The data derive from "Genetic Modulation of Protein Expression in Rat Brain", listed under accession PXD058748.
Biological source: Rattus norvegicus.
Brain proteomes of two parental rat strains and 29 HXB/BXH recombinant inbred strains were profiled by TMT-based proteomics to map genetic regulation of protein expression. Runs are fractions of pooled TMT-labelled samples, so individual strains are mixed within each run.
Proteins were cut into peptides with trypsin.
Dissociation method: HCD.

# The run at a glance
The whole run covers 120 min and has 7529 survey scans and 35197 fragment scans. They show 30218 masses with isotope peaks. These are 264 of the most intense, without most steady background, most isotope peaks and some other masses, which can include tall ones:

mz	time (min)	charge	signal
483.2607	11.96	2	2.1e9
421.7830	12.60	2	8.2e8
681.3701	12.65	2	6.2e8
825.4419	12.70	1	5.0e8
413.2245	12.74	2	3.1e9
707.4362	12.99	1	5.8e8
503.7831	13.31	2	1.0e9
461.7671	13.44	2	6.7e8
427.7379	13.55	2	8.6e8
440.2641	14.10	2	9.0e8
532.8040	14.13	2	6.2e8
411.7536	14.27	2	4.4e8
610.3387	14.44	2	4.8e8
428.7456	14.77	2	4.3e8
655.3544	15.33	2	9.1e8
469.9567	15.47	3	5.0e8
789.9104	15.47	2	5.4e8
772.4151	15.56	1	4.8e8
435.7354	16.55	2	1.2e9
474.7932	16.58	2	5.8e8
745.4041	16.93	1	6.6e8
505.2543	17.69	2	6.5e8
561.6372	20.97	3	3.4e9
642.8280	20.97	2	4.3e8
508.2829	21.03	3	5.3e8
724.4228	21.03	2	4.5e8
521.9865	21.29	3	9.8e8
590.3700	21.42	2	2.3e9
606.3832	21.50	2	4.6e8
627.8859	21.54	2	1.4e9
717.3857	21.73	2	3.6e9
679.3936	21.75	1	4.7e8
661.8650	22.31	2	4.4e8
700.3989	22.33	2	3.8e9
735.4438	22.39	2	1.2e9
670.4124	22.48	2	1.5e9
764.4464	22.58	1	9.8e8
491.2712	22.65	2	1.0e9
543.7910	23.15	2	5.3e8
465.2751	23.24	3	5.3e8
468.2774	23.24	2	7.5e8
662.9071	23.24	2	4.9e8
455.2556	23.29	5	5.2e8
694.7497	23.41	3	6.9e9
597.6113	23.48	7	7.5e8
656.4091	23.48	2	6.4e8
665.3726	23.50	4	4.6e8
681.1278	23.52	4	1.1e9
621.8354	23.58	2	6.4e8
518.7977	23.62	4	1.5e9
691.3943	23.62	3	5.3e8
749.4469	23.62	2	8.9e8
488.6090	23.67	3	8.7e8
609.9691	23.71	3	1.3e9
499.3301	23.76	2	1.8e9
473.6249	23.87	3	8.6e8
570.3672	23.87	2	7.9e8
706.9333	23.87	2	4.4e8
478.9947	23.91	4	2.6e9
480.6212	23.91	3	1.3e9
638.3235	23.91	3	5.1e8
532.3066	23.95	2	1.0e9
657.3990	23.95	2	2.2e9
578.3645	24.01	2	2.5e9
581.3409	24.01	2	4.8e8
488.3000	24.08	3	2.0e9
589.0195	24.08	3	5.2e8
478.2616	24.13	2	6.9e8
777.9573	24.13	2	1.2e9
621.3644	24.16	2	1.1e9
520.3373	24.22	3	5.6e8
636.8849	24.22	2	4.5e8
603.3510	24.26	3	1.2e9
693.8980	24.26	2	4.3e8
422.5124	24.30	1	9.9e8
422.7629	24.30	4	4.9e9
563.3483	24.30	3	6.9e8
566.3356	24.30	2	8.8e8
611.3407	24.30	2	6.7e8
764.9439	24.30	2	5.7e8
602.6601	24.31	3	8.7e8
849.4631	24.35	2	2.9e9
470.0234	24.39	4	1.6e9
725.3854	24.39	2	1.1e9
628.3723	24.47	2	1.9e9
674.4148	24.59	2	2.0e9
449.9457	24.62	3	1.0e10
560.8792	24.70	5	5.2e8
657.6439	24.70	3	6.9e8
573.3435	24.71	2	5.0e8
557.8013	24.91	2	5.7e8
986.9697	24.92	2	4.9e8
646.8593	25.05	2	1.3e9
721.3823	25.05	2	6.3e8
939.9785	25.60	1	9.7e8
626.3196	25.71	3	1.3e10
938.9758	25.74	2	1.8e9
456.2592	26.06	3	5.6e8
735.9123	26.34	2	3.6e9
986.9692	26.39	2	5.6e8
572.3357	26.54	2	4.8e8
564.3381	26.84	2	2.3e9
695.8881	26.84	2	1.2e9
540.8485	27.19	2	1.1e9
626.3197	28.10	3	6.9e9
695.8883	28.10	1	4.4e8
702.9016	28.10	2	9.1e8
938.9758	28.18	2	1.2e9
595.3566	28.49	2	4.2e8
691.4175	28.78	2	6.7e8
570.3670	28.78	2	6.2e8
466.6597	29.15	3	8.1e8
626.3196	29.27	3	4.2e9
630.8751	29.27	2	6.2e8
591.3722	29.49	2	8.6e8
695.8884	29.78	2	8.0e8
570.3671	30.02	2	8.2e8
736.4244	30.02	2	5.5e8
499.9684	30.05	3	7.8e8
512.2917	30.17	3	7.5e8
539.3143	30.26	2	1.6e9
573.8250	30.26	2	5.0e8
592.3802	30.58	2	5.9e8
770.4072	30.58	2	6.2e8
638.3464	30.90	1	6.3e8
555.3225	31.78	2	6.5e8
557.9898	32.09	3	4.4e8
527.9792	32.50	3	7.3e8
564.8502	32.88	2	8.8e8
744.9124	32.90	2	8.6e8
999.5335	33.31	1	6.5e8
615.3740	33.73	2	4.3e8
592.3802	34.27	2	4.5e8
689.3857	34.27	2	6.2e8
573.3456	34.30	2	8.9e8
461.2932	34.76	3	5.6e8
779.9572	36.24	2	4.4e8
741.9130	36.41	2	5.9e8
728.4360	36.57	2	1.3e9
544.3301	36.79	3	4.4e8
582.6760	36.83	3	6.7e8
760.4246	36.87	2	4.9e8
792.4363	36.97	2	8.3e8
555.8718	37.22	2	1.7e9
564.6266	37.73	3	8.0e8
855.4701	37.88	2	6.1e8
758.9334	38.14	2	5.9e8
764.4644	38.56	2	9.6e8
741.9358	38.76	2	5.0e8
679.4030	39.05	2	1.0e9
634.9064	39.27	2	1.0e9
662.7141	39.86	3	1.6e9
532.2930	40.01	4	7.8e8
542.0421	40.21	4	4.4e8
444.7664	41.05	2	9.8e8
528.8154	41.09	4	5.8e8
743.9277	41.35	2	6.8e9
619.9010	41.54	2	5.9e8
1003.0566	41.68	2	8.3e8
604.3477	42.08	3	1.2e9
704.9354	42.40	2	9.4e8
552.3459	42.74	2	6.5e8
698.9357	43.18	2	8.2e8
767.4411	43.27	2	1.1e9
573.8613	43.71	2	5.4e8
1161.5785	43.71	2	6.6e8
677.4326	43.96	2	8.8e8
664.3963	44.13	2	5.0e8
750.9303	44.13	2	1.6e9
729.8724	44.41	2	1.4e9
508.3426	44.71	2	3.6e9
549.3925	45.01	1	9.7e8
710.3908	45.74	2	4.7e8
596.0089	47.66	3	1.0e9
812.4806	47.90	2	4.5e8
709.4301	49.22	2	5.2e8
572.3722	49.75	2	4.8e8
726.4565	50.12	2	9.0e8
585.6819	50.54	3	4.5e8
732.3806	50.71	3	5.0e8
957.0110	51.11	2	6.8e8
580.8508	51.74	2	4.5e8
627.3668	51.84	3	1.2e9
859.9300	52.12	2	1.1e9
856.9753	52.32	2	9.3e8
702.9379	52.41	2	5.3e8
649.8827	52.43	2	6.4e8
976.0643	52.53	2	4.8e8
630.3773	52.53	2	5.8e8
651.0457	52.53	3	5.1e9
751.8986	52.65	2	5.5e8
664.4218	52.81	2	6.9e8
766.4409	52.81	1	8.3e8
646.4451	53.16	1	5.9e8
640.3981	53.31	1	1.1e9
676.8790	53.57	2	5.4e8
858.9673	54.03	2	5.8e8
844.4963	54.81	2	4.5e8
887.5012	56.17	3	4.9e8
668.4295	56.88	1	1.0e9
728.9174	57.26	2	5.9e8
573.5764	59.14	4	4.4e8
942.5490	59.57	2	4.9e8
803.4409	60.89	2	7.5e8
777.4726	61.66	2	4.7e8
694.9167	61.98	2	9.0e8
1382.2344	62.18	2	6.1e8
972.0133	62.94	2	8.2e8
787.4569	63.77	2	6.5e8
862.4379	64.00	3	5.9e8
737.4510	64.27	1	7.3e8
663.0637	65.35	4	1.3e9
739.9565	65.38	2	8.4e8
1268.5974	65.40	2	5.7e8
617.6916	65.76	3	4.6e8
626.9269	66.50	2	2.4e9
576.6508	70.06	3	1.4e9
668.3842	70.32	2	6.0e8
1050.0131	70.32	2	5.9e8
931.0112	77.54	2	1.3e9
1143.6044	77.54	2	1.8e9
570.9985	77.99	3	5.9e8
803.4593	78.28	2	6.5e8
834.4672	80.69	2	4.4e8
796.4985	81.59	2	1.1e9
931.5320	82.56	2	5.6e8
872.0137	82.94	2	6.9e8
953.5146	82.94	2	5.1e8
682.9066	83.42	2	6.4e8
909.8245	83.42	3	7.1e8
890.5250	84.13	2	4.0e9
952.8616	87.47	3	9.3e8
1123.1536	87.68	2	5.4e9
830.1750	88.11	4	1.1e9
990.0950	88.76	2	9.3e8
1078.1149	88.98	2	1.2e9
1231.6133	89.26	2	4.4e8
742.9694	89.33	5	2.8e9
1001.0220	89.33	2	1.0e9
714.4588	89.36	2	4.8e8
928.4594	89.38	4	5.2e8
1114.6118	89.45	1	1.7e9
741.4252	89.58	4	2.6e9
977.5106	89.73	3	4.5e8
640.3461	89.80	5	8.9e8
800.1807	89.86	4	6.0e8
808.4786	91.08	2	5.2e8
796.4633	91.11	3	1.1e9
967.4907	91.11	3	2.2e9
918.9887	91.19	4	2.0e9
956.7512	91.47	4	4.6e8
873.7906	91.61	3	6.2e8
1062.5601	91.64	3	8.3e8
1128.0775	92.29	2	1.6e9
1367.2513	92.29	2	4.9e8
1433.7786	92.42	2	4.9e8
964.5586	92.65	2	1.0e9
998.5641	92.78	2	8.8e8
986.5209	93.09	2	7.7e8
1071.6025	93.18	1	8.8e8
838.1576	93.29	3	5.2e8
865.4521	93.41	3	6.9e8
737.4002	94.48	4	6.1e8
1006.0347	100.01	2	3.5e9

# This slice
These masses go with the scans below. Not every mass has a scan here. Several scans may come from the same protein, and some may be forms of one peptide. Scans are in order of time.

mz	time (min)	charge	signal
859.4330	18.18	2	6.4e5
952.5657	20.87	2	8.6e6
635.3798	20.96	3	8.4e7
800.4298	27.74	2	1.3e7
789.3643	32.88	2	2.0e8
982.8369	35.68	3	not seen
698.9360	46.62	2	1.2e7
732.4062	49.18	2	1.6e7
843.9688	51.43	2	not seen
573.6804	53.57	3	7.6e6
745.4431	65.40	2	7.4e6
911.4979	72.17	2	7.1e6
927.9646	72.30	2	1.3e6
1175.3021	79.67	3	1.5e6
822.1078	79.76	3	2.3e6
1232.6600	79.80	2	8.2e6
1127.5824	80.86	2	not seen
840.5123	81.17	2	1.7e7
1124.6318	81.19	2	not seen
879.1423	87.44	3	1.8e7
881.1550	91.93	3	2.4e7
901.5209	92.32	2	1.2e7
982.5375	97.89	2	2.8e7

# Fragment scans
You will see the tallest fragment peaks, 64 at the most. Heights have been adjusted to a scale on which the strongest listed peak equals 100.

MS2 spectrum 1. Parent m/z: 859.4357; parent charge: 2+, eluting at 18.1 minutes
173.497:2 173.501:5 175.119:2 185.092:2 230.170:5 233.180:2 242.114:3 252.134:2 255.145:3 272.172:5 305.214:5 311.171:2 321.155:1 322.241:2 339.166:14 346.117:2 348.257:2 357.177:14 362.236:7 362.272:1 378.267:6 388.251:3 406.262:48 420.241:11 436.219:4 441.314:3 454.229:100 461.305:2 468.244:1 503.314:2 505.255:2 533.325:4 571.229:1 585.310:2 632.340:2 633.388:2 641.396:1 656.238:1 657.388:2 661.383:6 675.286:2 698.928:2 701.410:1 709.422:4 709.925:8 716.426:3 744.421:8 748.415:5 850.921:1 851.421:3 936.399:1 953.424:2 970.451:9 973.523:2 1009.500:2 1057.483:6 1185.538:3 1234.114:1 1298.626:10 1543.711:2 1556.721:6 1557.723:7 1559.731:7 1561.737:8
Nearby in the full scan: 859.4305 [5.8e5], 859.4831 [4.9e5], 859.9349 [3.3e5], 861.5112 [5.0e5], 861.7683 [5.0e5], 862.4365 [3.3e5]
Peak assignments: 175.119 y1 +R; 272.172 y2 +P; 585.310 y5 +GQQ; 970.451 y8 +PQC[Carbamidomethyl]; 1057.483 y9 +S; 1185.538 y10 +Q; 1298.626 y11 +L; 420.241 b1 +[TMTpro]-D; 533.325 b2 +L; 661.383 b3 +Q; 748.415 b4 +S; 973.523 b6 +PQ; 255.145 y2-NH3; 953.424 y8-NH3; 633.388 a3; 850.921 parent-NH3^2; 305.214 whole tag; 851.421 parent-NH3^2 M+1
Peptide matches:
1. [TMTpro]-DLQSPQC[Carbamidomethyl]GQQPR, probability 99%
From: E3 ubiquitin-protein ligase SH3RF1 (Sh3rf1, Q71F54)

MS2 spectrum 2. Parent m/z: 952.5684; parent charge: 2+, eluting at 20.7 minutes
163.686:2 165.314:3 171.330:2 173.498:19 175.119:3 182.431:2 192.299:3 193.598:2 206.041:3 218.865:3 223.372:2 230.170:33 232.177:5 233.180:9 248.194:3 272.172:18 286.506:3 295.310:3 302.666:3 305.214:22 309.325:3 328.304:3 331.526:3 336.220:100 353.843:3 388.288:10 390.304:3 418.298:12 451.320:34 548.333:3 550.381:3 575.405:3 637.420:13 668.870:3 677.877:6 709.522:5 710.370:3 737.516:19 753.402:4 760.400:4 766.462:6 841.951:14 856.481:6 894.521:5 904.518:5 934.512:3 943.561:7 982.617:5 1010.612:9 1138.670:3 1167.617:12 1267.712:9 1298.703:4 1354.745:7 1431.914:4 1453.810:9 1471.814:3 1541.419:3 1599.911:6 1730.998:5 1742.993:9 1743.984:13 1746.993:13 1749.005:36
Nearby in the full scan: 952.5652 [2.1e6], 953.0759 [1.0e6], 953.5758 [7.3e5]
Peak assignments: 451.320 y1 +K[TMTpro]; 637.420 y3 +SV; 766.462 y4 +E; 894.521 y5 +Q; 1167.617 y8 +GSE; 737.516 b1 +[TMTpro]-K[TMTpro]; 1010.612 b4 +GSE; 1138.670 b5 +Q; 1267.712 b6 +E; 1354.745 b7 +S; 677.877 b7^2; 1453.810 b8 +V; 668.870 b7-H2O^2; 709.522 a1; 982.617 a4; 943.561 parent-H2O^2; 305.214 whole tag
Peptide matches:
1. [TMTpro]-K[TMTpro]GSEQESVK[TMTpro], probability 99%
From: cAMP-dependent protein kinase catalytic subunit alpha (Prkaca, P27791)

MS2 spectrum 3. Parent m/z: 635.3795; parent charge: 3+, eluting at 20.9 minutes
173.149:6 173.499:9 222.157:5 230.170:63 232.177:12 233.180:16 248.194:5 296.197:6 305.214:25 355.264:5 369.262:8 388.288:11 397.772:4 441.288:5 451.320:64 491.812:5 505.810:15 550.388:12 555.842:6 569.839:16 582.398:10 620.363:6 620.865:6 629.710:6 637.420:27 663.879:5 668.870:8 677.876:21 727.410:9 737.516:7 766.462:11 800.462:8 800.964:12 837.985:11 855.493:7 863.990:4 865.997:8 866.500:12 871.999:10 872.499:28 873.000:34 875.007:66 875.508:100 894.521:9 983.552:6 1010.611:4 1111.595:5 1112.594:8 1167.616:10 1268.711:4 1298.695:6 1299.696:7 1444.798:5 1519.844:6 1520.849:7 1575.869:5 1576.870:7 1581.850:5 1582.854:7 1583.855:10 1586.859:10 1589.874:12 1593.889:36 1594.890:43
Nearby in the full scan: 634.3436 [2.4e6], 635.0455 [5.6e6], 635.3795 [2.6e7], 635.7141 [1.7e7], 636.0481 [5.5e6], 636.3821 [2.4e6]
Same neutral mass as scan 2, at another charge and at about the same time. Shared peaks include that scan's b1, b4, b7^2, y1, y3, y4, y5 and y8.
Peak assignments: 451.320 y1 +K[TMTpro]; 550.388 y2 +V; 637.420 y3 +S; 766.462 y4 +E; 894.521 y5 +Q; 1167.616 y8 +GSE; 737.516 b1 +[TMTpro]-K[TMTpro]; 369.262 b1^2; 397.772 b2^2 +G; 441.288 b3^2 +S; 1010.611 b4 +E; 505.810 b4^2; 569.839 b5^2 +Q; 677.876 b7^2 +ES; 727.410 b8^2 +V; 668.870 b7-H2O^2; 629.710 parent-NH3^3; 305.214 whole tag
Peptide matches:
1. [TMTpro]-K[TMTpro]GSEQESVK[TMTpro], probability 99%
From: cAMP-dependent protein kinase catalytic subunit alpha (Prkaca, P27791)

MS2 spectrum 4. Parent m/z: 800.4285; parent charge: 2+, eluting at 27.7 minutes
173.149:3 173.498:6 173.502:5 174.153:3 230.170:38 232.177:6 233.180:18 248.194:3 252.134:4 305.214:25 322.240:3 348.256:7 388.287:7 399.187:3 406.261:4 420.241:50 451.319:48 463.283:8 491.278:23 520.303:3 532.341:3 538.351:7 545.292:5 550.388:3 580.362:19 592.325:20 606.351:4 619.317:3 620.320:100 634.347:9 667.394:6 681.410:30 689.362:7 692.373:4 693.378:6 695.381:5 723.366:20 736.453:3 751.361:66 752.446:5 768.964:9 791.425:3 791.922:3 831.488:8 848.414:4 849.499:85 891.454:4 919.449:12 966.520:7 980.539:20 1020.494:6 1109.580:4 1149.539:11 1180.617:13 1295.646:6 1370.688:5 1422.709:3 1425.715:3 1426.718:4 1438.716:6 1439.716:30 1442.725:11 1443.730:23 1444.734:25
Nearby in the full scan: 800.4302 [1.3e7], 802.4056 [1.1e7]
Peak assignments: 451.319 y1 +K[TMTpro]; 580.362 y2 +E; 681.410 y3 +T; 752.446 y4 +A; 849.499 y5 +P; 980.539 y6 +M; 1109.580 y7 +E; 1180.617 y8 +A; 420.241 b1 +[TMTpro]-D; 491.278 b2 +A; 620.320 b3 +E; 751.361 b4 +M; 848.414 b5 +P; 919.449 b6 +A; 1020.494 b7 +T; 1149.539 b8 +E; 831.488 y5-H2O; 463.283 a2; 592.325 a3; 723.366 a4; 891.454 a6; 791.425 parent-H2O^2; 791.922 parent-NH3^2; 399.187 internal PATE; 305.214 whole tag
Peptide matches:
1. [TMTpro]-DAEMPATEK[TMTpro], probability 99%
From: Filamin A (Flna, A0A8I5ZV49)

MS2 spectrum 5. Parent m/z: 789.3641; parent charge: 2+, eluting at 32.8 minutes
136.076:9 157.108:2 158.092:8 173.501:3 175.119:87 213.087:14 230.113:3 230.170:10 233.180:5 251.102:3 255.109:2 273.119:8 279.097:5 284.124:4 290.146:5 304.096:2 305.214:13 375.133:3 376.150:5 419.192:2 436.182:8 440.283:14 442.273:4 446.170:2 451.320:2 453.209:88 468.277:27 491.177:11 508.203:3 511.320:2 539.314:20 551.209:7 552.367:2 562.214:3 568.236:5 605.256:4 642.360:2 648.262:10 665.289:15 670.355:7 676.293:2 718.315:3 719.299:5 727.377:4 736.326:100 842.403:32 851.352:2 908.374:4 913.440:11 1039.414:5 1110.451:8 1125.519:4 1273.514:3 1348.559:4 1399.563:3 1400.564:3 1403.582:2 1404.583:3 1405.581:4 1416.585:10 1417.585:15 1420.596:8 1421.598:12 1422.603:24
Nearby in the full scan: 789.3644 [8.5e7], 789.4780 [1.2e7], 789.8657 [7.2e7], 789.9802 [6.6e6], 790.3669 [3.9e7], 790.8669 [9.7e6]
Peak assignments: 175.119 y1 +R; 290.146 y2 +D; 453.209 y3 +Y; 568.236 y4 +D; 665.289 y5 +P; 736.326 y6 +A; 851.352 y7 +D; 908.374 y8 +G; 1039.414 y9 +M; 1110.451 y10 +A; 468.277 b1 +[TMTpro]-Y; 539.314 b2 +A; 670.355 b3 +M; 727.377 b4 +G; 842.403 b5 +D; 913.440 b6 +A; 1125.519 b8 +PD; 157.108 y1-H2O; 158.092 y1-NH3; 273.119 y2-NH3; 436.182 y3-NH3; 551.209 y4-NH3; 648.262 y5-NH3; 718.315 y6-H2O; 719.299 y6-NH3; 440.283 a1; 511.320 a2; 642.360 a3; 213.087 internal PD; 251.102 internal DY-CO; 279.097 internal DY; 284.124 internal DAP; 304.096 internal MGD; 375.133 internal AMGD; 376.150 internal PDY; 491.177 internal PDYD; 136.076 imm(Y); 305.214 whole tag
Peptide matches:
1. [TMTpro]-YAMGDAPDYDR, probability 99%
From: Glutathione S-transferase Mu 1 (Gstm1, P04905)

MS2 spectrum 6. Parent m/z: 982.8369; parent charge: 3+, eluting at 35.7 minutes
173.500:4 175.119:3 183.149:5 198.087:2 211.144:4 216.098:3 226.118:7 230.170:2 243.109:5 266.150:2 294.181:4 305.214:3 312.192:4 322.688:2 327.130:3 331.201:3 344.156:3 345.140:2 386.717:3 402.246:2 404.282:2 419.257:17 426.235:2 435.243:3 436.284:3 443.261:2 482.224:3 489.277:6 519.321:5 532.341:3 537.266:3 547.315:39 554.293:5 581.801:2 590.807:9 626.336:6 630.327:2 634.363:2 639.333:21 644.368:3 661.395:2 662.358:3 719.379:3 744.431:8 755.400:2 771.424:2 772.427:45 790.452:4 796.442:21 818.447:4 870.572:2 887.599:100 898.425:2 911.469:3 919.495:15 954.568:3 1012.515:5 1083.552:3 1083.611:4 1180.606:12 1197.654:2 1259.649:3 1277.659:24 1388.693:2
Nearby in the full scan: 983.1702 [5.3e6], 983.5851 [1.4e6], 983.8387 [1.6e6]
Peak assignments: 175.119 y1 +R; 402.246 y3 +NL; 489.277 y4 +S; 626.336 y5 +H; 796.442 y7 +GL; 911.469 y8 +D; 1012.515 y9 +T; 1083.552 y10 +A; 1180.606 y11 +P; 590.807 y11^2; 1277.659 y12 +P; 639.333 y12^2; 419.257 b1 +[TMTpro]-N; 547.315 b2 +Q; 644.368 b3 +P; 772.427 b4 +Q; 1083.611 b7 +PLT; 1197.654 b8 +N; 581.801 y11-H2O^2; 1259.649 y12-H2O; 630.327 y12-H2O^2; 1388.693 y13-NH3; 755.400 b4-NH3; 519.321 a2; 744.431 a4; 183.149 internal PL-CO; 198.087 internal TN-H2O; 211.144 internal PL; 216.098 internal TN; 226.118 internal QP; 243.109 internal NQ; 266.150 internal PPA; 294.181 internal PLT-H2O; 312.192 internal PLT; 327.130 internal QSE-H2O; 344.156 internal TNQ; 345.140 internal QSE; 426.235 internal PLTN; 482.224 internal PPATD; 554.293 internal PLTNQ; 305.214 whole tag
Peptide matches:
1. [TMTpro]-NQPQPLTNQSEQPPATDGLHSNLR, probability 99%
From: Pleckstrin homology domain-containing family D member 1 (Plekhd1, B1WBU8)

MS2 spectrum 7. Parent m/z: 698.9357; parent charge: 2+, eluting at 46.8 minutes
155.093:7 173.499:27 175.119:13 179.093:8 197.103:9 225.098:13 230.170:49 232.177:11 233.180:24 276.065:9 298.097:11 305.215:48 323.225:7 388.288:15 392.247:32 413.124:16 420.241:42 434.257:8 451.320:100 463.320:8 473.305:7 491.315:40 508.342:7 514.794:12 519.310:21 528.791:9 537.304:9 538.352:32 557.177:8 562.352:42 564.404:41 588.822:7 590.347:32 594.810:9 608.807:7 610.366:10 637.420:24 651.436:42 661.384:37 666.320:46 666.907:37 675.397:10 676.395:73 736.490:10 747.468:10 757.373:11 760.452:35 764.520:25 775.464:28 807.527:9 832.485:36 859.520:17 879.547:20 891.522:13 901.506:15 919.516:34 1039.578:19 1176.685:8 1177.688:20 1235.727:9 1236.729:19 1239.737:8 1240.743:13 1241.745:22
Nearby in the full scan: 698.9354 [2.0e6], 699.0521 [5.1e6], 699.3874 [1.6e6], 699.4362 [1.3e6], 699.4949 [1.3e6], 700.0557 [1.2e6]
Peak assignments: 451.320 y1 +K[TMTpro]; 538.352 y2 +S; 637.420 y3 +V; 736.490 y4 +V; 807.527 y5 +A; 420.241 b1 +[TMTpro]-D; 519.310 b2 +V; 590.347 b3 +A; 661.384 b4 +A; 760.452 b5 +V; 859.520 b6 +V; 392.247 a1; 491.315 a2; 562.352 a3; 305.215 whole tag
Peptide matches:
1. [TMTpro]-DVAAVVSK[TMTpro], probability 99%
From: MIA SH3 domain ER export factor 3 (Mia3, A0ABK0LMS4)

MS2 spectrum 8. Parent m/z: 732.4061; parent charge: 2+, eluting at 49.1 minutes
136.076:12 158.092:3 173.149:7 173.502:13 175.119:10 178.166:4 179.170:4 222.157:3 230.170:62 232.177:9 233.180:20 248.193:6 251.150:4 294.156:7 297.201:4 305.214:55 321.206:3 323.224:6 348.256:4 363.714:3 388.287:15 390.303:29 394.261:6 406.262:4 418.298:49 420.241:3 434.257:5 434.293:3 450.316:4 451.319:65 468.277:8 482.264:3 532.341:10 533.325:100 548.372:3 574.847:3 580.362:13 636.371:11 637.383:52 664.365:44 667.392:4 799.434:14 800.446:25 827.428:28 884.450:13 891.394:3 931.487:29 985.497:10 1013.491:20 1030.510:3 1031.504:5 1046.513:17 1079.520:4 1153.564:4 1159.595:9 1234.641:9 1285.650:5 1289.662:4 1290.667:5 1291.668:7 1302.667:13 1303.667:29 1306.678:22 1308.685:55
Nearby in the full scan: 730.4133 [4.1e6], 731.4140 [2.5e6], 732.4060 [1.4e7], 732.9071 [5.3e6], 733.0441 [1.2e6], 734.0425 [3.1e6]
Peak assignments: 451.319 y1 +K[TMTpro]; 580.362 y2 +E; 637.383 y3 +G; 800.446 y4 +Y; 931.487 y5 +M; 1046.513 y6 +D; 418.298 b1 +[TMTpro]-L; 533.325 b2 +D; 664.365 b3 +M; 827.428 b4 +Y; 884.450 b5 +G; 1013.491 b6 +E; 434.293 y1-NH3; 390.303 a1; 636.371 a3; 799.434 a4; 985.497 a6; 136.076 imm(Y); 305.214 whole tag
Peptide matches:
1. [TMTpro]-LDMYGEK[TMTpro], probability 99%
From: AP-3 complex subunit mu-1 (Ap3m1, P53676) (or a close relative)

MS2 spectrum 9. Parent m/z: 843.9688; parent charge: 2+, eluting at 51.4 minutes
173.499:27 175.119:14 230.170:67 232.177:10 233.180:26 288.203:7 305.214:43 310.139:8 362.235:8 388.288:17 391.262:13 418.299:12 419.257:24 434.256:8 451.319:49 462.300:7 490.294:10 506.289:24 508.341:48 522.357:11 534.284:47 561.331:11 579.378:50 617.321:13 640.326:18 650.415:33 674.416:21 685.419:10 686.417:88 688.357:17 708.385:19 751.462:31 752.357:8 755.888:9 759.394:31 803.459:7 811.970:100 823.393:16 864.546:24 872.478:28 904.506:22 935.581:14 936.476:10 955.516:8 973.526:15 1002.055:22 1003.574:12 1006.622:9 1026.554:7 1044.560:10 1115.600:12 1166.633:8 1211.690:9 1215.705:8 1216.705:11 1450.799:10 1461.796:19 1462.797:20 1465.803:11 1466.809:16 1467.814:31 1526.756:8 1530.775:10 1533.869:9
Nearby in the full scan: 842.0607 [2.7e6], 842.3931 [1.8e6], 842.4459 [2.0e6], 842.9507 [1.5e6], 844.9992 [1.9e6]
Peak assignments: 451.319 y1 +K[TMTpro]; 508.341 y2 +G; 579.378 y3 +A; 650.415 y4 +A; 751.462 y5 +T; 864.546 y6 +L; 935.581 y7 +A; 1006.622 y8 +A; 419.257 b1 +[TMTpro]-N; 534.284 b2 +D; 752.357 b4 +M[Oxidation]A; 823.393 b5 +A; 936.476 b6 +L; 617.321 b3-CH4SO; 688.357 b4-CH4SO; 759.394 b5-CH4SO; 872.478 b6-CH4SO; 973.526 b7-CH4SO; 1044.560 b8-CH4SO; 1115.600 b9-CH4SO; 391.262 a1; 506.289 a2; 811.970 parent-CH4SO^2; 305.214 whole tag
Peptide matches:
1. [TMTpro]-NDM[Oxidation]AALTAAGK[TMTpro], probability 99%
From: ATP synthase F(1) complex subunit gamma, mitochondrial (Atp5f1c, P35435)

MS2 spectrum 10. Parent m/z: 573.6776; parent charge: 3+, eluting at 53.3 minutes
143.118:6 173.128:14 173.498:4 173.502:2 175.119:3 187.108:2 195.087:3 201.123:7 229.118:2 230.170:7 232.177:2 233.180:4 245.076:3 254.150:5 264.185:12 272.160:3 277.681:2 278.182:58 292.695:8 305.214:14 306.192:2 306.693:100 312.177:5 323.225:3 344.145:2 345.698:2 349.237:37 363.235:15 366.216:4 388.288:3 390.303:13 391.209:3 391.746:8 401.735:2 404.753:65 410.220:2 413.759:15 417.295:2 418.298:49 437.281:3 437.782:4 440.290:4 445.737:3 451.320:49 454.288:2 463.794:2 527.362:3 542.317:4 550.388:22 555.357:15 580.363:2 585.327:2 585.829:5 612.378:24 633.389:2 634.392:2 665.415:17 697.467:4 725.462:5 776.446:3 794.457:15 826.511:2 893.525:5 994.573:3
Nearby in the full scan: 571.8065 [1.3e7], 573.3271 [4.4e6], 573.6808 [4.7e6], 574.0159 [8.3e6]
Peak assignments: 451.320 y1 +K[TMTpro]; 550.388 y2 +V; 665.415 y3 +D; 794.457 y4 +E; 893.525 y5 +V; 994.573 y6 +T; 418.298 b1 +[TMTpro]-I; 555.357 b2 +H; 278.182 b2^2; 612.378 b3 +G; 306.693 b3^2; 725.462 b4 +I; 363.235 b4^2; 826.511 b5 +T; 413.759 b5^2; 585.327 b8^2 +VED; 776.446 y4-H2O; 404.753 b5-H2O^2; 454.288 b6-H2O^2; 390.303 a1; 527.362 a2; 697.467 a4; 173.128 internal TV-CO; 195.087 internal HG; 201.123 internal TV; 229.118 internal VE; 245.076 internal ED; 254.150 internal GIT-H2O; 272.160 internal GIT; 344.145 internal VED; 305.214 whole tag
Peptide matches:
1. [TMTpro]-IHGITVEDVK[TMTpro], probability 90%
From: Complement C8 alpha chain (C8a, D3ZWD6)

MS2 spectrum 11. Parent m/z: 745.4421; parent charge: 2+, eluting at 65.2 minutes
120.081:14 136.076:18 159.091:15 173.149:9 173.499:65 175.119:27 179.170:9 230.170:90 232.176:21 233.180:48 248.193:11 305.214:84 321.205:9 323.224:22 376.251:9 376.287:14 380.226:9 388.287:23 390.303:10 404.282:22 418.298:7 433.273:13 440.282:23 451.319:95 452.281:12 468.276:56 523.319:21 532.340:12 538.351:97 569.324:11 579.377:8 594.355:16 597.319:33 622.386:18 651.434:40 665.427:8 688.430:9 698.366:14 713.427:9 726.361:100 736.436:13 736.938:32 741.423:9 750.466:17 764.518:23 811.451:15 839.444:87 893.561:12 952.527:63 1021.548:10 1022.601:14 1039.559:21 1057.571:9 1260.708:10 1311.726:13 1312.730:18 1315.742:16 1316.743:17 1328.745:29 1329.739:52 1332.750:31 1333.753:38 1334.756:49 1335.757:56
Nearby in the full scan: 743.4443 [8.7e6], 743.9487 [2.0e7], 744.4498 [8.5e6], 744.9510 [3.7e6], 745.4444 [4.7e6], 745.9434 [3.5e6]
Peak assignments: 451.319 y1 +K[TMTpro]; 538.351 y2 +S; 651.434 y3 +L; 764.518 y4 +L; 893.561 y5 +E; 1022.601 y6 +E; 468.276 b1 +[TMTpro]-Y; 597.319 b2 +E; 726.361 b3 +E; 839.444 b4 +L; 952.527 b5 +L; 1039.559 b6 +S; 1021.548 b6-H2O; 440.282 a1; 569.324 a2; 698.366 a3; 811.451 a4; 736.436 parent-H2O^2; 136.076 imm(Y); 305.214 whole tag
Peptide matches:
1. [TMTpro]-YEELLSK[TMTpro], probability 99%
From: Similar to paraneoplastic antigen (Predicted) (Cdr2l, A6HKM0)

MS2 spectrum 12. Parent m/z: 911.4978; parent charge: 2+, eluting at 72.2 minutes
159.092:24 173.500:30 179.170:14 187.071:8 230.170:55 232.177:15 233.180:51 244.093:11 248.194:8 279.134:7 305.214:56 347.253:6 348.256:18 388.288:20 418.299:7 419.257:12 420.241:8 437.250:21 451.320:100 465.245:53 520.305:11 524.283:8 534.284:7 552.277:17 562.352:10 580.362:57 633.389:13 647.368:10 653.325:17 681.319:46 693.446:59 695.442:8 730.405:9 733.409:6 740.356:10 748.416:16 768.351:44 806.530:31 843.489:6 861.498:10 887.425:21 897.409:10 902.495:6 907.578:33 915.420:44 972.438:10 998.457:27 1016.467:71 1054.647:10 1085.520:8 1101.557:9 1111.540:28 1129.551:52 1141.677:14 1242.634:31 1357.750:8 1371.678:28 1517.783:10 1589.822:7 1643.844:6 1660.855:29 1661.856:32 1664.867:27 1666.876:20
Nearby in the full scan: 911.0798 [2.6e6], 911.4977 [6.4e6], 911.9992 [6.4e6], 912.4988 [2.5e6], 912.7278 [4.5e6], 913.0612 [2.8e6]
Peak assignments: 451.320 y1 +K[TMTpro]; 580.362 y2 +E; 693.446 y3 +L; 806.530 y4 +L; 907.578 y5 +T; 1054.647 y6 +F; 1141.677 y7 +S; 1357.750 y9 +SE; 465.245 b1 +[TMTpro]-C[Carbamidomethyl]; 552.277 b2 +S; 681.319 b3 +E; 768.351 b4 +S; 915.420 b5 +F; 1016.467 b6 +T; 1129.551 b7 +L; 1242.634 b8 +L; 1371.678 b9 +E; 562.352 y2-H2O; 897.409 b5-H2O; 998.457 b6-H2O; 1111.540 b7-H2O; 437.250 a1; 524.283 a2; 653.325 a3; 740.356 a4; 887.425 a5; 1101.557 a7; 902.495 parent-H2O^2; 305.214 whole tag
Peptide matches:
1. [TMTpro]-C[Carbamidomethyl]SESFTLLEK[TMTpro], probability 99%
From: Serine/threonine-protein kinase DCLK2 (Dclk2, Q5MPA9)

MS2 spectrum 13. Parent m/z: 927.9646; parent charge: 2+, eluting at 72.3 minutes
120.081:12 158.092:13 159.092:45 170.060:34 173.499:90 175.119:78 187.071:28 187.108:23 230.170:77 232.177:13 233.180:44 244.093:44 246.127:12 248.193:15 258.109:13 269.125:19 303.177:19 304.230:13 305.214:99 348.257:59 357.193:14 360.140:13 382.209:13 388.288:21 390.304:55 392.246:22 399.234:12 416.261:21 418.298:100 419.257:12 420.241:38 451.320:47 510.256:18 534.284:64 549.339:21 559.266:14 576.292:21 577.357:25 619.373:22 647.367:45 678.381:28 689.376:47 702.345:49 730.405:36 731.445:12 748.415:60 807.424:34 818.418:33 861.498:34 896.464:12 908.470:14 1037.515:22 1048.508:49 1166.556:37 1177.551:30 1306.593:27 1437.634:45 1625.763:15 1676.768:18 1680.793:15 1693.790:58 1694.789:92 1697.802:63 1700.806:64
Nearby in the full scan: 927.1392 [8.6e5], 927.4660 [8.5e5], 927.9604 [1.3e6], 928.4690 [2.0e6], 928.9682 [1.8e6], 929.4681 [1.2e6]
Peak assignments: 175.119 y1 +R; 303.177 y2 +Q; 416.261 y3 +L; 576.292 y4 +C[Carbamidomethyl]; 689.376 y5 +L; 818.418 y6 +E; 1048.508 y8 +TE; 1177.551 y9 +E; 1306.593 y10 +E; 1437.634 y11 +M; 418.298 b1 +[TMTpro]-L; 549.339 b2 +M; 678.381 b3 +E; 807.424 b4 +E; 908.470 b5 +T; 1037.515 b6 +E; 1166.556 b7 +E; 158.092 y1-NH3; 399.234 y3-NH3; 559.266 y4-NH3; 390.304 a1; 360.140 internal EET; 305.214 whole tag
Peptide matches:
1. [TMTpro]-LMEETEELC[Carbamidomethyl]LQR, probability 99%
From: Pleckstrin homology domain-containing family D member 1 (Plekhd1, B1WBU8)

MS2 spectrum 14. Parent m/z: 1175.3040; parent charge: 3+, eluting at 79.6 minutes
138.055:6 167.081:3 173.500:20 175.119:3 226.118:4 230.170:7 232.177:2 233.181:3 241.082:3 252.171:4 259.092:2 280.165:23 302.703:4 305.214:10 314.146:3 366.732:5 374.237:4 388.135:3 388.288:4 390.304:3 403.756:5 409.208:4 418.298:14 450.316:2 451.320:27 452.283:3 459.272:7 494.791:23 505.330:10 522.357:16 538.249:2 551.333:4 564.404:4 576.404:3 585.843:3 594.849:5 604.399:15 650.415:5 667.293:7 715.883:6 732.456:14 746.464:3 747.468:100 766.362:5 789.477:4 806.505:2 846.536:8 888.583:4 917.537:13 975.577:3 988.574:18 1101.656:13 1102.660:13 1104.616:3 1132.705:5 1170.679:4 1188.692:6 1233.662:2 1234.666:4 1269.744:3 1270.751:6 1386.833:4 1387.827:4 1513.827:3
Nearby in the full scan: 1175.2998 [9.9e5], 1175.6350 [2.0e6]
Peak assignments: 451.320 y1 +K[TMTpro]; 522.357 y2 +A; 650.415 y3 +Q; 747.468 y4 +P; 374.237 y4^2; 846.536 y5 +V; 975.577 y6 +E; 1104.616 y7 +E; 1233.662 y8 +E; 418.298 b1 +[TMTpro]-L; 505.330 b2 +S; 604.399 b3 +V; 732.456 b4 +Q; 789.477 b5 +G; 917.537 b6 +Q; 988.574 b7 +A; 1101.656 b8 +I; 1188.692 b9 +S; 1386.833 b11 +VV; 1170.679 b9-H2O; 1269.744 b10-H2O; 390.304 a1; 576.404 a3; 226.118 internal PQ; 241.082 internal EE-H2O; 259.092 internal EE; 314.146 internal QGQ; 388.135 internal EEE; 305.214 whole tag; 1102.660 b8 M+1; 1387.827 b11 M+1
Peptide matches:
1. [TMTpro]-LSVQGQAISVVGSQSTM[Oxidation]SPLEEEVPQAK[TMTpro], probability 90%
From: Symplekin scaffold protein (Sympk, A0A0G2K1E5)

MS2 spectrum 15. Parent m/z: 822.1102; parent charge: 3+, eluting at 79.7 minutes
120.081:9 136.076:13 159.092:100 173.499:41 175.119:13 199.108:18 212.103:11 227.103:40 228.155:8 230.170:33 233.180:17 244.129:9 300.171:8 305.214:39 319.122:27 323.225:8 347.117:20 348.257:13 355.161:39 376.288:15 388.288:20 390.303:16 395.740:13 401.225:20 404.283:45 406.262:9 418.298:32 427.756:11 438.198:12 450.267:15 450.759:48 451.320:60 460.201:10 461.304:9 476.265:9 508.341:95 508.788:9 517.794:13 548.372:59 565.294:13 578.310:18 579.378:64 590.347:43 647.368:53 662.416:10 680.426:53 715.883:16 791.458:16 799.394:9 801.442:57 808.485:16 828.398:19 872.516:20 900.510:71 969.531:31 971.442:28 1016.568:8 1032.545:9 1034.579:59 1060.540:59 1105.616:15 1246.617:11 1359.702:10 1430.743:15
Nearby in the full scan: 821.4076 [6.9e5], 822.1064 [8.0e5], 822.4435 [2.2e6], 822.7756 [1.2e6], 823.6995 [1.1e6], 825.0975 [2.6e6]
Peak assignments: 451.320 y1 +K[TMTpro]; 508.341 y2 +G; 579.378 y3 +A; 680.426 y4 +T; 808.485 y5 +Q; 1034.579 y7 +PE; 517.794 y7^2; 1105.616 y8 +A; 404.283 b1 +[TMTpro]-V; 461.304 b2 +G; 590.347 b3 +E; 647.368 b4 +G; 801.442 b6 +PG; 900.510 b7 +V; 1060.540 b8 +C[Carbamidomethyl]; 1246.617 b9 +W; 1359.702 b10 +L; 1430.743 b11 +A; 662.416 y4-H2O; 791.458 y5-NH3; 395.740 y5-H2O^2; 1016.568 y7-H2O; 508.788 y7-H2O^2; 376.288 a1; 872.516 a7; 1032.545 a8; 199.108 internal PE-CO; 212.103 internal GPG; 227.103 internal PE; 300.171 internal WL; 319.122 internal C[Carbamidomethyl]W-CO; 347.117 internal C[Carbamidomethyl]W; 355.161 internal PEQ; 460.201 internal C[Carbamidomethyl]WL; 159.092 imm(W); 305.214 whole tag
Peptide matches:
1. [TMTpro]-VGEGPGVC[Carbamidomethyl]WLAPEQTAGK[TMTpro], probability 99%
From: Aminopeptidase B (Rnpep, O09175)

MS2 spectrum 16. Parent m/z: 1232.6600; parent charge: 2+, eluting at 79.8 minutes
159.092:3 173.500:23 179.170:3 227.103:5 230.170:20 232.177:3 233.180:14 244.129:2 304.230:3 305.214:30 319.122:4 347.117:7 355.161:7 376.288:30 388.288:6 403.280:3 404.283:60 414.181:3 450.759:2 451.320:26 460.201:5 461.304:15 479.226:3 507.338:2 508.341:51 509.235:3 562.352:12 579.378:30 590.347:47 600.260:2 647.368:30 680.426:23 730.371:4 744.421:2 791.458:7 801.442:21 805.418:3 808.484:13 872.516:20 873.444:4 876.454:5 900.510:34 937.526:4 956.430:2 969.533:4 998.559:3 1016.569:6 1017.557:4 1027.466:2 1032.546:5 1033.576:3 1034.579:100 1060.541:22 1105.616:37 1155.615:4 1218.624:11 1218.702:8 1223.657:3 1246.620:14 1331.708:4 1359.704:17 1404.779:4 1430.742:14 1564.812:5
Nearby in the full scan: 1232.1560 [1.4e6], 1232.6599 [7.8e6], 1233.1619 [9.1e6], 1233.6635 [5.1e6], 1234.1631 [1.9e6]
The same neutral mass as scan 15, at another charge and at about the same time. Recurring here: scan 15's b11, y1, y2, y3, y4, y5, y7 and y8.
Peak assignments: 451.320 y1 +K[TMTpro]; 508.341 y2 +G; 579.378 y3 +A; 680.426 y4 +T; 808.484 y5 +Q; 937.526 y6 +E; 1034.579 y7 +P; 1105.616 y8 +A; 1218.702 y9 +L; 1404.779 y10 +W; 1564.812 y11 +C[Carbamidomethyl]; 404.283 b1 +[TMTpro]-V; 461.304 b2 +G; 590.347 b3 +E; 647.368 b4 +G; 744.421 b5 +P; 801.442 b6 +G; 900.510 b7 +V; 1060.541 b8 +C[Carbamidomethyl]; 1246.620 b9 +W; 1359.704 b10 +L; 1430.742 b11 +A; 791.458 y5-NH3; 1016.569 y7-H2O; 1017.557 y7-NH3; 376.288 a1; 562.352 a3; 872.516 a7; 1032.546 a8; 1218.624 a9; 1331.708 a10; 1223.657 parent-H2O^2; 227.103 internal PE; 319.122 internal C[Carbamidomethyl]W-CO; 347.117 internal C[Carbamidomethyl]W; 355.161 internal PEQ; 414.181 internal PGVC[Carbamidomethyl]; 460.201 internal C[Carbamidomethyl]WL; 600.260 internal PGVC[Carbamidomethyl]W; 159.092 imm(W); 305.214 whole tag
Peptide matches:
1. [TMTpro]-VGEGPGVC[Carbamidomethyl]WLAPEQTAGK[TMTpro], probability 99%
From: Aminopeptidase B (Rnpep, O09175)

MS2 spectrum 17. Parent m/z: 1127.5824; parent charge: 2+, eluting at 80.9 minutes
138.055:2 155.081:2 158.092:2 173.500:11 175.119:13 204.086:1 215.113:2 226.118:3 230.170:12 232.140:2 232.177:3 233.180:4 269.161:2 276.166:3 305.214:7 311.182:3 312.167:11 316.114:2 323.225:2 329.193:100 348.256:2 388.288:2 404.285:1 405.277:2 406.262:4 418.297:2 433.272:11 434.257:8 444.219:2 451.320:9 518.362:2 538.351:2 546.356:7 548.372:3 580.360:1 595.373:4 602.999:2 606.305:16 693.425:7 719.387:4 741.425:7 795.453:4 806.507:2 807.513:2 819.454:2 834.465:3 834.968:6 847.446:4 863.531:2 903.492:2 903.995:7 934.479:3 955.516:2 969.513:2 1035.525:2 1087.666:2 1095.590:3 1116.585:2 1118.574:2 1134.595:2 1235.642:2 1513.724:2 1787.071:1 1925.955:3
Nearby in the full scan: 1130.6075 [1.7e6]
Peak assignments: 175.119 y1 +R; 232.140 y2 +G; 329.193 y3 +P; 444.219 y4 +D; 741.425 y7 +LAL; 434.257 b1 +[TMTpro]-E; 606.305 b3 +GD; 719.387 b4 +I; 847.446 b5 +Q; 934.479 b6 +S; 1035.525 b7 +T; 1134.595 b8 +V; 1235.642 b9 +T; 1513.724 b11 +YD; 1925.955 b15; 158.092 y1-NH3; 215.113 y2-NH3; 311.182 y3-H2O; 312.167 y3-NH3; 1116.585 b8-H2O; 406.262 a1; 819.454 a5; 1118.574 parent-H2O^2; 155.081 internal PG; 305.214 whole tag
Peptide matches:
1. [TMTpro]-EGDIQSTVTYDLALDPGR, probability 99%
From: Integrin subunit alpha D (Itgam, A0A0G2K4L8)

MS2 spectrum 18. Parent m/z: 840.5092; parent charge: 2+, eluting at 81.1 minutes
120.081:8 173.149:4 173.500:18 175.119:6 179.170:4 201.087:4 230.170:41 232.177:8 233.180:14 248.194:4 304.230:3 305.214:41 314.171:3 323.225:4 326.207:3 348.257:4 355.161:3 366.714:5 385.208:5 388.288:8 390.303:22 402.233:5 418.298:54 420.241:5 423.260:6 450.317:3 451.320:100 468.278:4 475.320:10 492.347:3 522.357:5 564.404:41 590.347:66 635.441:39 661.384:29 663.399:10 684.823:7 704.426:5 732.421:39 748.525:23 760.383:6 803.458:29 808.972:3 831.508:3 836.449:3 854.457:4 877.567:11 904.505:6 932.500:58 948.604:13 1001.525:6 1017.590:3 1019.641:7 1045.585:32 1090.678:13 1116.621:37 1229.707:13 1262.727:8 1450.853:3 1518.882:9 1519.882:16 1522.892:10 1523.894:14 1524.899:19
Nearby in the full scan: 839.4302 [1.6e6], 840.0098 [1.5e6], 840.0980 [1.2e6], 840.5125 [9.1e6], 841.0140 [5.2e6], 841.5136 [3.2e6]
Peak assignments: 451.320 y1 +K[TMTpro]; 564.404 y2 +I; 635.441 y3 +A; 748.525 y4 +L; 877.567 y5 +E; 948.604 y6 +A; 1019.641 y7 +A; 1090.678 y8 +A; 1262.727 y10 +GD; 418.298 b1 +[TMTpro]-L; 475.320 b2 +G; 590.347 b3 +D; 661.384 b4 +A; 732.421 b5 +A; 803.458 b6 +A; 932.500 b7 +E; 1045.585 b8 +L; 1116.621 b9 +A; 1229.707 b10 +I; 390.303 a1; 704.426 a5; 904.505 a7; 1017.590 a8; 831.508 parent-H2O^2; 201.087 internal AE; 314.171 internal AEL; 385.208 internal AAEL; 305.214 whole tag
Peptide matches:
1. [TMTpro]-LGDAAAELAIK[TMTpro], probability 99%
From: Myosin phosphatase Rho interacting protein (Mprip, A0A0G2JUR5)

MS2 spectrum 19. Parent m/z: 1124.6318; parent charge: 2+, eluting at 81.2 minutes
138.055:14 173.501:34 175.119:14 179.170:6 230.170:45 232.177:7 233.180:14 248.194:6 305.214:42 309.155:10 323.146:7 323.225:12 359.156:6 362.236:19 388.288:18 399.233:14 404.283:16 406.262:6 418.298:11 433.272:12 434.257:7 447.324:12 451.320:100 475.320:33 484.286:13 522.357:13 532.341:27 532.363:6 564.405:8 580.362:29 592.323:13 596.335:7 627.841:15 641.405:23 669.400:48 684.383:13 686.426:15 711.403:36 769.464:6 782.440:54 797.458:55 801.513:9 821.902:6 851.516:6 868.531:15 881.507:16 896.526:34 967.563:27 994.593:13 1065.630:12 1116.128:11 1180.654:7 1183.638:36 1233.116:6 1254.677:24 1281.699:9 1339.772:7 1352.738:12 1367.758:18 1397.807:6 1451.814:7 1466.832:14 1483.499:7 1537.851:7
Peak assignments: 451.320 y1 +K[TMTpro]; 580.362 y2 +E; 711.403 y3 +M; 782.440 y4 +A; 881.507 y5 +V; 994.593 y6 +L; 1065.630 y7 +A; 1180.654 y8 +D; 1281.699 y9 +T; 1352.738 y10 +A; 1451.814 y11 +V; 362.236 b1 +[TMTpro]-G; 475.320 b2 +L; 532.341 b3 +G; 669.400 b4 +H; 797.458 b5 +Q; 896.526 b6 +V; 967.563 b7 +A; 1183.638 b9 +TD; 592.323 b9^2; 1254.677 b10 +A; 627.841 b10^2; 1367.758 b11 +L; 684.383 b11^2; 1466.832 b12 +V; 1537.851 b13 +A; 447.324 a2; 641.405 a4; 769.464 a5; 868.531 a6; 1339.772 a11; 1116.128 parent-NH3^2; 323.146 internal GHQ; 359.156 internal ATDA; 305.214 whole tag
Peptide matches:
1. [TMTpro]-GLGHQVATDALVAMEK[TMTpro], probability 99%
From: RNA-splicing ligase RtcB homolog (Rtcb, Q6AYT3)

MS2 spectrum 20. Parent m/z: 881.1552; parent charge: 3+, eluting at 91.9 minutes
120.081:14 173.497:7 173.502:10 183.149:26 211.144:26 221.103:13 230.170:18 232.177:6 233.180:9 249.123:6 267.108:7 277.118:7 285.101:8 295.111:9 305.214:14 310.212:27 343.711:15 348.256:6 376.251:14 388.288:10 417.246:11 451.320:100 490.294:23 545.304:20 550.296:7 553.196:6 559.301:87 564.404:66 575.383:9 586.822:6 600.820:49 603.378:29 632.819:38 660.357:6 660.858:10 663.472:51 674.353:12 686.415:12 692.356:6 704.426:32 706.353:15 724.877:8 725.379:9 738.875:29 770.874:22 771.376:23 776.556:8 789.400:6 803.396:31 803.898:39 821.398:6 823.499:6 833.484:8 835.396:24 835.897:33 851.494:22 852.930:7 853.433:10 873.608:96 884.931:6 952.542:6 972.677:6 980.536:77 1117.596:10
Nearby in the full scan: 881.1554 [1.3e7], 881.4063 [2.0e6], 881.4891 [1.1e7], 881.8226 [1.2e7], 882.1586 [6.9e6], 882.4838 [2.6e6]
Peak assignments: 451.320 y1 +K[TMTpro]; 564.404 y2 +I; 663.472 y3 +V; 776.556 y4 +I; 873.608 y5 +P; 972.677 y6 +V; 376.251 b1 +[TMTpro]-A; 490.294 b2 +N; 603.378 b3 +I; 704.426 b4 +T; 851.494 b5 +F; 980.536 b6 +E; 1117.596 b7 +H; 559.301 b7^2; 632.819 b8^2 +M[Oxidation]; 706.353 b9^2 +F; 770.874 b10^2 +E; 835.396 b11^2 +E; 884.931 b12^2 +V; 686.415 b4-H2O; 833.484 b5-H2O; 550.296 b7-H2O^2; 348.256 a1; 575.383 a3; 823.499 a5; 952.542 a6; 183.149 internal PI-CO; 211.144 internal PI; 249.123 internal TF; 267.108 internal EH; 277.118 internal FE; 285.101 internal HM[Oxidation]; 295.111 internal M[Oxidation]F; 310.212 internal VPI; 553.196 internal M[Oxidation]FEE; 120.081 imm(F); 305.214 whole tag; 771.376 b10^2 M+1; 835.897 b11^2 M+1
Peptide matches:
1. [TMTpro]-ANITFEHM[Oxidation]FEEVPIVIK[TMTpro], probability 99%
From: Eukaryotic translation initiation factor 3 subunit H (Eif3h, Q6P9U8)

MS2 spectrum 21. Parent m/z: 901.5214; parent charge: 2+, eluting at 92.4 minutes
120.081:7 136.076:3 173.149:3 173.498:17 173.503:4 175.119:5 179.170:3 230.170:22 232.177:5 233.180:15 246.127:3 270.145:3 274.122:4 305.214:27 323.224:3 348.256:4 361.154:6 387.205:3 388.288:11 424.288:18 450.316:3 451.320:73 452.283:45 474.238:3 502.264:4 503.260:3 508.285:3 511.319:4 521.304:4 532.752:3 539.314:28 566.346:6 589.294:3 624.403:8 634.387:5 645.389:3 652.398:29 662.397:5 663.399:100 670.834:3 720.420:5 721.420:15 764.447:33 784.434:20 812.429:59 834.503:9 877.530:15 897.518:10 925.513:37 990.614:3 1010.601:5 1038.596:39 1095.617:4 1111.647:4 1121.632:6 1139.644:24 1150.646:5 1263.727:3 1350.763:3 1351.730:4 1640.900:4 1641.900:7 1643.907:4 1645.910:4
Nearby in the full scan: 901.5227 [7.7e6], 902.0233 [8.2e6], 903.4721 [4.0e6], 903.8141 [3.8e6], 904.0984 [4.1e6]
Peak assignments: 451.320 y1 +K[TMTpro]; 566.346 y2 +D; 663.399 y3 +P; 764.447 y4 +T; 877.530 y5 +L; 990.614 y6 +I; 1150.646 y7 +C[Carbamidomethyl]; 1263.727 y8 +L; 1350.763 y9 +S; 452.283 b1 +[TMTpro]-F; 539.314 b2 +S; 652.398 b3 +L; 812.429 b4 +C[Carbamidomethyl]; 925.513 b5 +I; 1038.596 b6 +L; 1139.644 b7 +T; 1351.730 b9 +PD; 645.389 y3-H2O; 521.304 b2-H2O; 634.387 b3-H2O; 1121.632 b7-H2O; 424.288 a1; 511.319 a2; 624.403 a3; 784.434 a4; 897.518 a5; 1010.601 a6; 1111.647 a7; 246.127 internal LC[Carbamidomethyl]-CO; 274.122 internal LC[Carbamidomethyl]; 361.154 internal SLC[Carbamidomethyl]; 387.205 internal LC[Carbamidomethyl]I; 474.238 internal SLC[Carbamidomethyl]I; 120.081 imm(F); 305.214 whole tag
Peptide matches:
1. [TMTpro]-FSLC[Carbamidomethyl]ILTPDK[TMTpro], probability 99%
From: Myosin phosphatase Rho interacting protein (Mprip, A0A0G2JUR5)

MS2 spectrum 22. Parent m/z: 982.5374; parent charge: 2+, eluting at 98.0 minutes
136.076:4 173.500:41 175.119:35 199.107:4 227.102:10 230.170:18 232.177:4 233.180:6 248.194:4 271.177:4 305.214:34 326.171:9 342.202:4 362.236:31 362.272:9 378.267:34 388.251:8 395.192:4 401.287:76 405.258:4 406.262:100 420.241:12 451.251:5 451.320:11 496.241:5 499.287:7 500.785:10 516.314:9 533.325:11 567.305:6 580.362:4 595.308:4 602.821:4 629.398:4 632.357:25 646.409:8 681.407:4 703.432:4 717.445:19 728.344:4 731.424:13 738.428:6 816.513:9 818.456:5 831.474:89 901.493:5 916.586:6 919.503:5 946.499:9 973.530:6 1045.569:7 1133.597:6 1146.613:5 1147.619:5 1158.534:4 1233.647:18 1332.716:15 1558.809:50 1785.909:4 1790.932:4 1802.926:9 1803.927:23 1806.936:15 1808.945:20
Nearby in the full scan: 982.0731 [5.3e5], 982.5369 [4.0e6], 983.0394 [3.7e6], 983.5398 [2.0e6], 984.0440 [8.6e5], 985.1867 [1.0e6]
Peak assignments: 175.119 y1 +R; 401.287 y3 +LI; 516.314 y4 +D; 629.398 y5 +L; 831.474 y7 +AM; 946.499 y8 +D; 1045.569 y9 +V; 1146.613 y10 +T; 1233.647 y11 +S; 1332.716 y12 +V; 1558.809 y14 +PE; 406.262 b1 +[TMTpro]-T; 632.357 b3 +PE; 731.424 b4 +V; 818.456 b5 +S; 919.503 b6 +T; 1133.597 b8 +VD; 271.177 y2-NH3; 499.287 y4-NH3; 901.493 b6-H2O; 378.267 a1; 703.432 a4; 973.530 parent-H2O^2; 199.107 internal PE-CO; 227.102 internal PE; 326.171 internal PEV; 342.202 internal LDL; 305.214 whole tag; 1147.619 y10 M+1
Peptide matches:
1. [TMTpro]-TPEVSTVDAMLDLIR, probability 99%
From: Excitatory amino acid transporter 3 (Slc1a1, P51907)
Further peaks fit a co-eluting peptide: [TMTpro]-DLLAVVFYGTEK[TMTpro]/2 at m/z 982.07, with 451.320 y1; 533.325 b2; 580.362 y2; 646.409 b3; 681.407 y3; 717.445 b4; 738.428 y4; 816.513 b5

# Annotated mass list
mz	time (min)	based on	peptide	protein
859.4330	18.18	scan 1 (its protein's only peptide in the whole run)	[TMTpro]-DLQSPQC[Carbamidomethyl]GQQPR	Sh3rf1 (rests on one peptide)
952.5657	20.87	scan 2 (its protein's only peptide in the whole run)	[TMTpro]-K[TMTpro]GSEQESVK[TMTpro]	Prkaca (rests on one peptide)
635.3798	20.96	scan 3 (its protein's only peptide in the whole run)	[TMTpro]-K[TMTpro]GSEQESVK[TMTpro]	Prkaca (rests on one peptide)
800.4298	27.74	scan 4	[TMTpro]-DAEMPATEK[TMTpro]	Flna
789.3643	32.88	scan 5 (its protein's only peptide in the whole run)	[TMTpro]-YAMGDAPDYDR	Gstm1 (rests on one peptide)
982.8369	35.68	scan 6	[TMTpro]-NQPQPLTNQSEQPPATDGLHSNLR	Plekhd1
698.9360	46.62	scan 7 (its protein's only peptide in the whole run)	[TMTpro]-DVAAVVSK[TMTpro]	Mia3 (rests on one peptide)
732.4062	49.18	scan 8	[TMTpro]-LDMYGEK[TMTpro]	Ap3m1 (or a close relative)
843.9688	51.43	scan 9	[TMTpro]-NDM[Oxidation]AALTAAGK[TMTpro]	Atp5f1c
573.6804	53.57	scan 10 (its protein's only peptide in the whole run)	[TMTpro]-IHGITVEDVK[TMTpro]	C8a (rests on one peptide)
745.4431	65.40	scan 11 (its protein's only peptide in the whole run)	[TMTpro]-YEELLSK[TMTpro]	Cdr2l (rests on one peptide)
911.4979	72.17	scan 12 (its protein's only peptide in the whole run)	[TMTpro]-C[Carbamidomethyl]SESFTLLEK[TMTpro]	Dclk2 (rests on one peptide)
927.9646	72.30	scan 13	[TMTpro]-LMEETEELC[Carbamidomethyl]LQR	Plekhd1
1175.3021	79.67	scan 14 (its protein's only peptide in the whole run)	[TMTpro]-LSVQGQAISVVGSQSTM[Oxidation]SPLEEEVPQAK[TMTpro]	Sympk (rests on one peptide)
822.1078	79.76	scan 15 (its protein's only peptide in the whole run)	[TMTpro]-VGEGPGVC[Carbamidomethyl]WLAPEQTAGK[TMTpro]	Rnpep (rests on one peptide)
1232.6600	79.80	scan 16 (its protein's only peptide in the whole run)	[TMTpro]-VGEGPGVC[Carbamidomethyl]WLAPEQTAGK[TMTpro]	Rnpep (rests on one peptide)
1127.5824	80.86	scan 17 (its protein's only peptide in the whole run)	[TMTpro]-EGDIQSTVTYDLALDPGR	Itgam (rests on one peptide)
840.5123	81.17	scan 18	[TMTpro]-LGDAAAELAIK[TMTpro]	Mprip
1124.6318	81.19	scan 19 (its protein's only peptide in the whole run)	[TMTpro]-GLGHQVATDALVAMEK[TMTpro]	Rtcb (rests on one peptide)
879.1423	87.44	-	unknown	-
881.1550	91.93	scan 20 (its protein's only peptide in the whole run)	[TMTpro]-ANITFEHM[Oxidation]FEEVPIVIK[TMTpro]	Eif3h (rests on one peptide)
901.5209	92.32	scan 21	[TMTpro]-FSLC[Carbamidomethyl]ILTPDK[TMTpro]	Mprip
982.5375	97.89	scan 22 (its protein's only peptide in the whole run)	[TMTpro]-TPEVSTVDAMLDLIR	Slc1a1 (rests on one peptide)

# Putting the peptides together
- Scans 6 and 13: 2 peptides of Pleckstrin homology domain-containing family D member 1 (Plekhd1, B1WBU8). These scans cover residues 170-181 and 266-289 of its 505 residues.
- Scans 18 and 21: 2 peptides of Myosin phosphatase Rho interacting protein (Mprip, A0A0G2JUR5). These scans cover residues 117-126 and 910-920 of its 2428 residues.